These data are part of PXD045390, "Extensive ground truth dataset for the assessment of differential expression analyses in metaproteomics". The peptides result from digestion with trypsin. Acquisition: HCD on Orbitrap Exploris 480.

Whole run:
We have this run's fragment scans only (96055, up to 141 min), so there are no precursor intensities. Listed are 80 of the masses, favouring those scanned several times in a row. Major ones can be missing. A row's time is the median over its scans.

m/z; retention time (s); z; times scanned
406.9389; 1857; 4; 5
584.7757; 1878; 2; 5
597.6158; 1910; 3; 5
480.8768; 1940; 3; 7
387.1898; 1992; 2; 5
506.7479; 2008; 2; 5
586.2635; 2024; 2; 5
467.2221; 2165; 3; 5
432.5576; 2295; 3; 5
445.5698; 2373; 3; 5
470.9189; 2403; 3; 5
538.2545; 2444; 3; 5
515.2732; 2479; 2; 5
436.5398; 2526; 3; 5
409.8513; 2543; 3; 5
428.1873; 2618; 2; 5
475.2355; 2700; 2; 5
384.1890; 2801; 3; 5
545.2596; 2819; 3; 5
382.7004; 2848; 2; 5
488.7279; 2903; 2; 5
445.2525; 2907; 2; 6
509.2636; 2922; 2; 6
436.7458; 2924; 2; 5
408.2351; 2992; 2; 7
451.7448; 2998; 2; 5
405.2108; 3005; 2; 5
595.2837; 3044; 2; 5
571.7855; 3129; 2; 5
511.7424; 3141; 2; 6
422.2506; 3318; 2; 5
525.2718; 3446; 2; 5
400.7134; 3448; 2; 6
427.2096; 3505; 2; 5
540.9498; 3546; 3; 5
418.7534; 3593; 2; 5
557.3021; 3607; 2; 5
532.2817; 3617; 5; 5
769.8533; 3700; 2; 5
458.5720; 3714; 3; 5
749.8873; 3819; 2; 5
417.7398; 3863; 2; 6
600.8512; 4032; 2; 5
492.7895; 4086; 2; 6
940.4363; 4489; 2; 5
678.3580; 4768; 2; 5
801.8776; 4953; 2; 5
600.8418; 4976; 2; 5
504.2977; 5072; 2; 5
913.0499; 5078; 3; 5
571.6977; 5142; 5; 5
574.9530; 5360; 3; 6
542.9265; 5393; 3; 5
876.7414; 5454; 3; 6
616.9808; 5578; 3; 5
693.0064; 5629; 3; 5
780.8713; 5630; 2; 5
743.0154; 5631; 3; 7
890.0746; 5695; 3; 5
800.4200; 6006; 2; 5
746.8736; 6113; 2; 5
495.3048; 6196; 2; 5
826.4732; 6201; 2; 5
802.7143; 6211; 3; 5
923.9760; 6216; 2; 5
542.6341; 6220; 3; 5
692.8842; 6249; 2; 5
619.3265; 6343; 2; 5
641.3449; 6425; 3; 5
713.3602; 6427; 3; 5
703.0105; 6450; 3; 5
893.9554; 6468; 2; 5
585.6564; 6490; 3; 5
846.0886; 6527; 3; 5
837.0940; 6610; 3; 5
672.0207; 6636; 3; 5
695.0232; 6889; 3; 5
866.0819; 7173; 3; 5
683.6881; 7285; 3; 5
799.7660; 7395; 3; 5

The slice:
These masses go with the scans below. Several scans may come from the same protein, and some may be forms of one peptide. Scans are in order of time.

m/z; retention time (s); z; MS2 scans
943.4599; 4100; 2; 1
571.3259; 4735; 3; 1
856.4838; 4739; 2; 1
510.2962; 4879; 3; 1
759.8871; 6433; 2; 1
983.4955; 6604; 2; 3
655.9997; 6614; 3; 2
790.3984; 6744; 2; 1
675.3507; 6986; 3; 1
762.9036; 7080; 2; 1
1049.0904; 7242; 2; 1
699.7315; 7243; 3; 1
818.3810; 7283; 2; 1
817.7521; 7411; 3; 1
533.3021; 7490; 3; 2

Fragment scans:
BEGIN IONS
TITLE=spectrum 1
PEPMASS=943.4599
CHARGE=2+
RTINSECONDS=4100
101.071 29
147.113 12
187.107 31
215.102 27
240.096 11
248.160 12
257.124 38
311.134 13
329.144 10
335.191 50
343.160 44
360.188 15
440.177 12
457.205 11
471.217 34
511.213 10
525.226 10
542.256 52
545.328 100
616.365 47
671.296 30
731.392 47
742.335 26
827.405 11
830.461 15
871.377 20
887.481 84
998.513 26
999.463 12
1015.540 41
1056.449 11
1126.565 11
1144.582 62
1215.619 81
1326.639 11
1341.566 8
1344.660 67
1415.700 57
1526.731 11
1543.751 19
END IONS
Fragment annotation: 101.071 -> imm Q; 147.113 -> y1; 187.107 -> a2; 215.102 -> b2; 248.160 -> y2; 257.124 -> internal QQ; 311.134 -> internal QAE-H2O; 329.144 -> internal QAE; 335.191 -> y3; 343.160 -> b3; 457.205 -> internal QQAE; 471.217 -> b4; 525.226 -> b5-NH3; 542.256 -> b5; 545.328 -> y5; 616.365 -> y6; 671.296 -> b6; 731.392 -> y7; 742.335 -> b7; 827.405 -> y16-H2O^2; 830.461 -> y8; 871.377 -> b8; 887.481 -> y9; 998.513 -> y10-NH3; 1015.540 -> y10; 1056.449 -> b10; 1126.565 -> y11-H2O; 1144.582 -> y11; 1215.619 -> y12; 1326.639 -> y13-H2O; 1344.660 -> y13; 1415.700 -> y14; 1526.731 -> y15-NH3; 1543.751 -> y15
Best match: DVQQAEAEQGVDAPISTK
Match confidence: 0.99

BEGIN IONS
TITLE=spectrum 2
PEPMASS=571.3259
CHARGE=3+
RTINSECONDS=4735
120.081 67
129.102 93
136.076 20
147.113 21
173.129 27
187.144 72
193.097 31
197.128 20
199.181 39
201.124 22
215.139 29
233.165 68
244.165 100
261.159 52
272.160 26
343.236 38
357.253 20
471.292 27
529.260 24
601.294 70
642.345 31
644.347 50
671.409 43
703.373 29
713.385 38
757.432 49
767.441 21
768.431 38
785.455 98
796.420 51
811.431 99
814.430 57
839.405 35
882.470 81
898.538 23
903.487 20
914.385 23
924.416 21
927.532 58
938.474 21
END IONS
Fragment annotation: 129.102 -> y1-H2O; 147.113 -> y1; 244.165 -> y2; 357.253 -> y3; 471.292 -> y4; 529.260 -> b5; 642.345 -> b6; 671.409 -> y6; 713.385 -> b7; 767.441 -> y7-H2O; 768.431 -> y7-NH3; 785.455 -> y7; 796.420 -> b8-H2O; 814.430 -> b8; 898.538 -> y8
Best match: LKDGDIATLNTVNIPK
Match confidence: 0.99
Probably co-isolated: TIGIIGGGQLGR (2+, m/z 571.34): 215.139 -> b2; 272.160 -> b3; 644.347 -> y7; 757.432 -> y8; 927.532 -> y10

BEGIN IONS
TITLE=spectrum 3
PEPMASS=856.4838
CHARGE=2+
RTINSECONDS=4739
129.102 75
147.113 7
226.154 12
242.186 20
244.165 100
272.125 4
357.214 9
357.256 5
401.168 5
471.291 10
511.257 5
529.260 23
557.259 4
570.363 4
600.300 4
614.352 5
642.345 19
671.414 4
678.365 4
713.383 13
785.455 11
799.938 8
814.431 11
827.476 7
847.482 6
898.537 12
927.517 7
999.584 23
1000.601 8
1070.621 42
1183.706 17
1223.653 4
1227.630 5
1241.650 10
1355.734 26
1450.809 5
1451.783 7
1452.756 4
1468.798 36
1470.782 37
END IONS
The same neutral mass as scan 2, in a different charge state and at about the same time. Recurring here: that scan's b8, y1, y2, y3, y4, y6, y7 and y8.
Fragment annotation: 129.102 -> y1-H2O; 147.113 -> y1; 226.154 -> y2-H2O; 242.186 -> b2; 244.165 -> y2; 357.214 -> b3; 357.256 -> y3; 401.168 -> internal DGDI; 471.291 -> y4; 511.257 -> b5-H2O; 529.260 -> b5; 570.363 -> y5; 614.352 -> a6; 642.345 -> b6; 671.414 -> y6; 678.365 -> b13^2; 713.383 -> b7; 785.455 -> y7; 799.938 -> y15^2; 814.431 -> b8; 847.482 -> prec-H2O^2; 898.537 -> y8; 927.517 -> b9; 999.584 -> y9; 1070.621 -> y10; 1183.706 -> y11; 1223.653 -> b12-H2O; 1355.734 -> b13; 1450.809 -> b14-H2O; 1451.783 -> b14-NH3; 1452.756 -> y14-H2O; 1468.798 -> b14; 1470.782 -> y14
Best match: LKDGDIATLNTVNIPK
Match confidence: 0.99

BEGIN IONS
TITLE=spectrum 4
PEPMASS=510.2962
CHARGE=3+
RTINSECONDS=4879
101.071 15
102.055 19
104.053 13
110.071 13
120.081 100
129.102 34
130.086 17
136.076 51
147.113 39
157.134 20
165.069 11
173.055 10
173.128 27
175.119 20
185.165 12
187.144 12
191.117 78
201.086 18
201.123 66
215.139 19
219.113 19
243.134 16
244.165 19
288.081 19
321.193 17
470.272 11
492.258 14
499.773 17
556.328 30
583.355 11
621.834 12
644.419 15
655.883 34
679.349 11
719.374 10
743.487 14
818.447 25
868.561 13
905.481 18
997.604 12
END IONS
Fragment annotation: 102.055 -> imm E; 120.081 -> imm F; 129.102 -> y1-H2O; 130.086 -> y1-NH3; 147.113 -> y1; 173.128 -> y3^2; 191.117 -> a2; 219.113 -> b2; 655.883 -> y12^2; 868.561 -> y8; 997.604 -> y9
Best match: AFAEIEALKPNVVK
Match confidence: 0.90

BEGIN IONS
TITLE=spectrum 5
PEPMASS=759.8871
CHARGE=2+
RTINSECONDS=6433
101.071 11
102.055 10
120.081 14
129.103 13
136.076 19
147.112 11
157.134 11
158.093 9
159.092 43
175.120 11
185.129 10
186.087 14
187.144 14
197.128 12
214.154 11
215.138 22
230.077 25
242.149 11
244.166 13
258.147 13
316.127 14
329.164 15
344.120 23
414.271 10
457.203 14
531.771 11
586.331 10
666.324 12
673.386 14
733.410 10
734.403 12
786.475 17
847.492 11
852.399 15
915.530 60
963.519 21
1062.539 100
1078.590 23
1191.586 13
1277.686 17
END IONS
Fragment annotation: 101.071 -> imm Q; 102.055 -> imm E; 136.076 -> imm Y; 158.093 -> y1-NH3; 159.092 -> imm W; 175.120 -> y1; 329.164 -> b3; 531.771 -> y8^2; 666.324 -> y5; 852.399 -> y6; 1062.539 -> y8
Best match: AAWQPLWEAYQR
Match confidence: 0.65
Alternative assignments: anything else, probability 0.35

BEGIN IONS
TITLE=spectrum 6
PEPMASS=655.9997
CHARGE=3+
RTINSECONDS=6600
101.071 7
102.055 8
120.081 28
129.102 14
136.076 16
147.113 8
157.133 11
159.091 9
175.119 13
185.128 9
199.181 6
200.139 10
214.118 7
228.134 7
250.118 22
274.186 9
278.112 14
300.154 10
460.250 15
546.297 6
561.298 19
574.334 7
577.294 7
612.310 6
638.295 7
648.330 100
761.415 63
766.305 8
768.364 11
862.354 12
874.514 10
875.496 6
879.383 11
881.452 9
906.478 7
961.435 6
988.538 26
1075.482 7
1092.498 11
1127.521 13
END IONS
Fragment annotation: 102.055 -> imm E; 136.076 -> imm Y; 175.119 -> y1; 200.139 -> internal NL-CO; 214.118 -> internal VN; 228.134 -> internal NL; 250.118 -> a2; 274.186 -> y2; 278.112 -> b2; 460.250 -> y4; 561.298 -> y5; 648.330 -> y6; 761.415 -> y7; 766.305 -> b7; 862.354 -> b8-NH3; 879.383 -> b8; 961.435 -> b9-NH3; 988.538 -> y9; 1092.498 -> b10
Best match: NYNTGSELVNLISTGEVR
Match confidence: 0.99

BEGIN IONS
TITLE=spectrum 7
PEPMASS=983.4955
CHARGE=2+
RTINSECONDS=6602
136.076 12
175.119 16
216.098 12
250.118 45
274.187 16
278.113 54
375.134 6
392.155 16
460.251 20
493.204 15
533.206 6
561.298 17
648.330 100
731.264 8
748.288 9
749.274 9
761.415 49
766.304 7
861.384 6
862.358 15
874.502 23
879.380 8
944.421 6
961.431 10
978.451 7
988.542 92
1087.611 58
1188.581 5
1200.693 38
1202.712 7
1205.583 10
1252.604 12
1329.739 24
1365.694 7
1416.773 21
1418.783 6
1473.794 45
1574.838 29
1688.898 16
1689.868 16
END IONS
The same neutral mass as scan 6, in a different charge state and at about the same time. The peaks in common include that scan's b8, y1, y2, y4, y5, y6, y7 and y9.
Fragment annotation: 136.076 -> imm Y; 175.119 -> y1; 216.098 -> internal NT; 250.118 -> a2; 274.187 -> y2; 278.113 -> b2; 375.134 -> b3-NH3; 392.155 -> b3; 460.251 -> y4; 493.204 -> b4; 561.298 -> y5; 648.330 -> y6; 748.288 -> b7-H2O; 749.274 -> b7-NH3; 761.415 -> y7; 766.304 -> b7; 862.358 -> b8-NH3; 874.502 -> y8; 879.380 -> b8; 961.431 -> b9-NH3; 978.451 -> b9; 988.542 -> y9; 1087.611 -> y10; 1200.693 -> y11; 1205.583 -> b11; 1329.739 -> y12; 1416.773 -> y13; 1473.794 -> y14; 1574.838 -> y15
Best match: NYNTGSELVNLISTGEVR
Match confidence: 0.99

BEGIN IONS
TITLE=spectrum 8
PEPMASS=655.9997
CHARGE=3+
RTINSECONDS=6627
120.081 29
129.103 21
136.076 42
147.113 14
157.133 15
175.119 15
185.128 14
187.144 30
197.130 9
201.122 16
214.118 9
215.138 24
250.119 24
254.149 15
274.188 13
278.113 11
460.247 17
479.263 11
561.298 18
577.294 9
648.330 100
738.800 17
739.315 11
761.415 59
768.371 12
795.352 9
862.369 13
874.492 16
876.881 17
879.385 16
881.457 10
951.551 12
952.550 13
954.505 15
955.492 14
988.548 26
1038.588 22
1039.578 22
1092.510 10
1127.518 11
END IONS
The same precursor as scan 6 and at about the same time. The peaks in common include scan 6's b8, y1, y2, y4, y5, y6, y7 and y9.
Fragment annotation: 136.076 -> imm Y; 175.119 -> y1; 201.122 -> internal IS; 214.118 -> internal VN; 250.119 -> a2; 274.188 -> y2; 278.113 -> b2; 460.247 -> y4; 561.298 -> y5; 648.330 -> y6; 761.415 -> y7; 874.492 -> y8; 879.385 -> b8; 988.548 -> y9
Best match: NYNTGSELVNLISTGEVR
Match confidence: 0.99

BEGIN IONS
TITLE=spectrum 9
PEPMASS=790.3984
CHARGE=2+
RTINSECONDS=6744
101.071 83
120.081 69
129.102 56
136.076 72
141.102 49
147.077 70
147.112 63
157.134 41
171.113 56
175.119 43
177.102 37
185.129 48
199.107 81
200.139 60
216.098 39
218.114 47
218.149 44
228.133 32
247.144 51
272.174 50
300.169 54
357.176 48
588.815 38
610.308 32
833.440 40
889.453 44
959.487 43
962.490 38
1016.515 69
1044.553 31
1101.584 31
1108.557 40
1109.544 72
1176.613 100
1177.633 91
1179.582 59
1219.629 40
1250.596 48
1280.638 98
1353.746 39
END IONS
Fragment annotation: 136.076 -> imm Y; 175.119 -> y1; 228.133 -> internal VAG; 272.174 -> a2; 300.169 -> b2; 959.487 -> y9; 1016.515 -> y10; 1179.582 -> y11; 1280.638 -> y12
Best match: IWTYGPDMVAGLTR
Match confidence: 0.85
Alternative assignments: anything else, probability 0.15

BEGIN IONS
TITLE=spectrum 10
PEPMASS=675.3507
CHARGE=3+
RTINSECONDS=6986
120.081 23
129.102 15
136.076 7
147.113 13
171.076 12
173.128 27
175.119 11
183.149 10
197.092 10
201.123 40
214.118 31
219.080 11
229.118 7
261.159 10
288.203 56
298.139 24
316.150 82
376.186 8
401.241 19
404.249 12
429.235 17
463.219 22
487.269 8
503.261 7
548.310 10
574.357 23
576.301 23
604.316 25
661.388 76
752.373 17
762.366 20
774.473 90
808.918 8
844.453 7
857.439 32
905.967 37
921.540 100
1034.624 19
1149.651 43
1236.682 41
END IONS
Fragment annotation: 175.119 -> y1; 197.092 -> b2-NH3; 214.118 -> b2; 288.203 -> y2; 487.269 -> y7^2; 604.316 -> y15^3; 752.373 -> y12^2; 808.918 -> y13^2; 857.439 -> y14^2; 905.967 -> y15^2
Best match: VNPPITAWGDLWRDDLR
Match confidence: 0.90
Probably co-isolated: ISDLFLSGLSGIK (2+, m/z 675.39): 147.113 -> y1; 201.123 -> b2; 316.150 -> b3; 404.249 -> y4; 429.235 -> b4; 574.357 -> y6; 576.301 -> b5; 661.388 -> y7; 774.473 -> y8; 921.540 -> y9; 1034.624 -> y10; 1149.651 -> y11; 1236.682 -> y12

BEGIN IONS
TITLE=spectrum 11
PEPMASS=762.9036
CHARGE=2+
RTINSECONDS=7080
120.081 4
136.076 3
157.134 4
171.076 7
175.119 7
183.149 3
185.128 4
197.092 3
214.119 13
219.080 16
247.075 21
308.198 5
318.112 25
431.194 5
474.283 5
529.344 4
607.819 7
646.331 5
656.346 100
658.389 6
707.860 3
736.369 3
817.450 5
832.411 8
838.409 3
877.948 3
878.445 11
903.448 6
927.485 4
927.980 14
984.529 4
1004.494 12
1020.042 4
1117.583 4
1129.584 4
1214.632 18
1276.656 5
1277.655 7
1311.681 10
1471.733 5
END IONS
Against scan 10, the neutral mass is about 499.24 Da lighter. Recurring here: that scan's b2 and y1. Shifted by that mass, divided by the ion's charge: that scan's y14^2 to 607.819 (y10^2 here), y15^2 to 656.346 (y11^2 here).
Fragment annotation: 175.119 -> y1; 197.092 -> b2-NH3; 214.119 -> b2; 308.198 -> internal PPI; 474.283 -> y3; 607.819 -> y10^2; 646.331 -> y5; 656.346 -> y11^2; 832.411 -> y6; 903.448 -> y7; 1004.494 -> y8; 1117.583 -> y9; 1214.632 -> y10; 1311.681 -> y11
Best match: VNPPITAWGDLWR
Match confidence: 0.99
Probably co-isolated: DMAIVGNIGHFDNEIEVAALR (3+, m/z 762.05): 247.075 -> b2; 318.112 -> b3; 431.194 -> b4; 529.344 -> y5; 658.389 -> y6; 1129.584 -> y10; 1276.656 -> y11

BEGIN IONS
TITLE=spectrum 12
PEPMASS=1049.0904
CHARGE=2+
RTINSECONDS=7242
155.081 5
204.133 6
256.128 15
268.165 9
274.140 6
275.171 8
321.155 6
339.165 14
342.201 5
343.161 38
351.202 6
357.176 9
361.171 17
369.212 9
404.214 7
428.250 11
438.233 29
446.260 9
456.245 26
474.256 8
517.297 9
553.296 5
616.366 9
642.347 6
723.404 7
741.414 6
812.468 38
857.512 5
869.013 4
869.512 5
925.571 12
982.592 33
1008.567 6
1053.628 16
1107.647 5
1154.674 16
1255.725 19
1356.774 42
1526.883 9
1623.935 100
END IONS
Fragment annotation: 155.081 -> internal PG; 204.133 -> y2; 256.128 -> b3-H2O; 268.165 -> internal LPG; 274.140 -> b3; 275.171 -> y3; 342.201 -> internal VLE; 343.161 -> b4-H2O; 361.171 -> b4; 369.212 -> internal PGIT; 404.214 -> y4; 446.260 -> a5; 456.245 -> b5-H2O; 474.256 -> b5; 517.297 -> y5; 553.296 -> b6-H2O; 616.366 -> y6; 723.404 -> b8-H2O; 741.414 -> b8; 812.468 -> y17^2; 869.013 -> y18^2; 869.512 -> y18^2 13C; 925.571 -> y9; 982.592 -> y10; 1053.628 -> y11; 1154.674 -> y12; 1255.725 -> y13; 1356.774 -> y14; 1526.883 -> y16; 1623.935 -> y17
Best match: SSVSLPGITTTAGPLVVLEAGK
Match confidence: 0.99

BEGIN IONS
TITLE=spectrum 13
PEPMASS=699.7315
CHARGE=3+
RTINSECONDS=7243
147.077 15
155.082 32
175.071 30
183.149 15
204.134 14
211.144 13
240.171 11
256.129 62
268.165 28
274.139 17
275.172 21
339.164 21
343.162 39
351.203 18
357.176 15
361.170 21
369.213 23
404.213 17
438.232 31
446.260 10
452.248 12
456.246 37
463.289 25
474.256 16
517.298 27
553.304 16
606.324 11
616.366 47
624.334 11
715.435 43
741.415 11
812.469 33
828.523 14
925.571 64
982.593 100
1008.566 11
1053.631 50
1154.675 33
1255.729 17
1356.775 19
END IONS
The same neutral mass as scan 12, at another charge and at about the same time. Shared peaks include that scan's y6, y9, y10, y11, y12, y13, y14 and y17^2.
Fragment annotation: 147.077 -> a2; 155.082 -> internal PG; 175.071 -> b2; 183.149 -> internal LP-CO; 204.134 -> y2; 211.144 -> internal LP; 256.129 -> b3-H2O; 268.165 -> internal LPG; 274.139 -> b3; 275.172 -> y3; 343.162 -> b4-H2O; 361.170 -> b4; 369.213 -> internal PGIT; 404.213 -> y4; 446.260 -> a5; 456.246 -> b5-H2O; 463.289 -> y9^2; 474.256 -> b5; 517.298 -> y5; 553.304 -> b6-H2O; 616.366 -> y6; 715.435 -> y7; 741.415 -> b8; 812.469 -> y17^2; 828.523 -> y8; 925.571 -> y9; 982.593 -> y10; 1053.631 -> y11; 1154.675 -> y12; 1255.729 -> y13; 1356.775 -> y14
Best match: SSVSLPGITTTAGPLVVLEAGK
Match confidence: 0.99

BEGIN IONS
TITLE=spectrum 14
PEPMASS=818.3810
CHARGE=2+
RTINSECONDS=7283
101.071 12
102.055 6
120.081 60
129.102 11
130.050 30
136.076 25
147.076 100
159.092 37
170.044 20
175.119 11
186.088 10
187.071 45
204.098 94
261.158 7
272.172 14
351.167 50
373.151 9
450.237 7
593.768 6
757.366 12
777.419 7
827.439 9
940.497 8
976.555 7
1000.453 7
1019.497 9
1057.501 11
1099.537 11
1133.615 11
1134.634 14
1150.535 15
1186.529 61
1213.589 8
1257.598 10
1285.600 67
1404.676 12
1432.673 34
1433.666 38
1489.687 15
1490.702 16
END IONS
Fragment annotation: 101.071 -> imm Q; 102.055 -> imm E; 120.081 -> imm F; 130.050 -> y1-NH3; 147.076 -> y1; 159.092 -> imm W; 186.088 -> y2-H2O; 187.071 -> b2; 204.098 -> y2; 351.167 -> y3; 373.151 -> b3; 450.237 -> y4; 593.768 -> b9^2; 757.366 -> b6; 1150.535 -> y9; 1186.529 -> b9; 1257.598 -> a10; 1285.600 -> b10; 1404.676 -> a11; 1432.673 -> b11; 1433.666 -> b11 13C; 1489.687 -> b12; 1490.702 -> b12 13C
Best match: ADWIDRWNEVFGQ
Match confidence: 0.99

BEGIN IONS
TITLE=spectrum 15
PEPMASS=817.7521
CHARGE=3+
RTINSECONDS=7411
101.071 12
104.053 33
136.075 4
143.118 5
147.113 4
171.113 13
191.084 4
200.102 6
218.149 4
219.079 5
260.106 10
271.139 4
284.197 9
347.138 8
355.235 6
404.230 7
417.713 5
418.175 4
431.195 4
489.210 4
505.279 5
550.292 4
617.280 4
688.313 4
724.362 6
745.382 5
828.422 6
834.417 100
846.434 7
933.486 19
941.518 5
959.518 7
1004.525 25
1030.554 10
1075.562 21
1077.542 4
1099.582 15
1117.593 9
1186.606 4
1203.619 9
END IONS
Fragment annotation: 101.071 -> imm Q; 104.053 -> imm M; 143.118 -> a2; 147.113 -> y1; 171.113 -> b2; 191.084 -> internal SM-CO; 200.102 -> internal AQ; 218.149 -> y2; 219.079 -> internal SM; 260.106 -> internal MQ; 271.139 -> internal QAA; 284.197 -> b3; 347.138 -> internal SMQ; 355.235 -> b4; 404.230 -> y3; 417.713 -> y7^2; 418.175 -> internal ASMQ; 431.195 -> internal PTMT; 505.279 -> y4; 617.280 -> internal PTMTW; 688.313 -> internal PTMTWA; 745.382 -> b7; 828.422 -> b8-H2O; 834.417 -> y7; 846.434 -> b8; 933.486 -> y8; 941.518 -> b9-H2O; 959.518 -> b9; 1004.525 -> y9; 1030.554 -> b10; 1075.562 -> y10; 1099.582 -> b11-H2O; 1117.593 -> b11; 1203.619 -> y11
Best match: VALAQDFTLASMQAAVPTMTWAK
Match confidence: 0.99

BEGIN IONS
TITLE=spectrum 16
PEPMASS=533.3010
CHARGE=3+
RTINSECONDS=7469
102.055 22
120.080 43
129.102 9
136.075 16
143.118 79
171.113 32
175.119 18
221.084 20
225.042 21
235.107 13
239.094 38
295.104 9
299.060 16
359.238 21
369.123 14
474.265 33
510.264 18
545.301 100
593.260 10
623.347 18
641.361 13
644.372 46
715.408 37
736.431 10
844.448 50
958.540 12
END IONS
Fragment annotation: 102.055 -> imm E; 143.118 -> a2; 171.113 -> b2; 175.119 -> y1; 359.238 -> y3; 474.265 -> y4; 510.264 -> b7-H2O; 545.301 -> y5; 623.347 -> b8-H2O; 641.361 -> b8; 644.372 -> y6; 715.408 -> y7; 736.431 -> b9-H2O; 844.448 -> y8
Best match: GLGTGAALIEAVADLAR
Match confidence: 0.99

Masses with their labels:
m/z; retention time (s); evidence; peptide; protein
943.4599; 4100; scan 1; DVQQAEAEQGVDAPISTK; Solute-binding component of ABC transporter (Q1MHQ5)
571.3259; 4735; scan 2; LKDGDIATLNTVNIPK; Solute-binding component of ABC transporter (Q1MHQ5)
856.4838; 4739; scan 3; LKDGDIATLNTVNIPK; Solute-binding component of ABC transporter (Q1MHQ5)
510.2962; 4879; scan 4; AFAEIEALKPNVVK; Solute-binding component of ABC transporter (Q1MHQ5)
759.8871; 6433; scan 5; AAWQPLWEAYQR (uncertain); Acetyltransferase (GNAT) family protein (A0A2Z4YBC1), if the peptide is right
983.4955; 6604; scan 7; NYNTGSELVNLISTGEVR; Solute-binding component of ABC transporter (Q1MHQ5)
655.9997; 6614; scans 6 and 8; NYNTGSELVNLISTGEVR; Solute-binding component of ABC transporter (Q1MHQ5)
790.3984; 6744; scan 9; IWTYGPDMVAGLTR; Solute-binding component of ABC transporter (Q1MHQ5)
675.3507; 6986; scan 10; VNPPITAWGDLWRDDLR; Solute-binding component of ABC transporter (Q1MHQ5)
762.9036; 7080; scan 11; VNPPITAWGDLWR; Solute-binding component of ABC transporter (Q1MHQ5)
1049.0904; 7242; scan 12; SSVSLPGITTTAGPLVVLEAGK; Solute-binding component of ABC transporter (Q1MHQ5)
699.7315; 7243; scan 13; SSVSLPGITTTAGPLVVLEAGK; Solute-binding component of ABC transporter (Q1MHQ5)
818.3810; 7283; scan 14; ADWIDRWNEVFGQ; Solute-binding component of ABC transporter (Q1MHQ5)
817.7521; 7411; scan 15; VALAQDFTLASMQAAVPTMTWAK; Solute-binding component of ABC transporter (Q1MHQ5)
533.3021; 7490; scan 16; GLGTGAALIEAVADLAR; Acetyltransferase (GNAT) family protein (A0A2Z4YBC1)

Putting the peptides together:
- Scans 1, 2, 3, 4, 6, 7, 8, 9, 10, 11, 12, 13, 14 and 15: 10 peptides of Solute-binding component of ABC transporter (RL2013, Q1MHQ5, Rhizobium johnstonii). These scans cover residues 143-181, 194-264, 283-300, 310-323 and 334-346 of its 346 residues.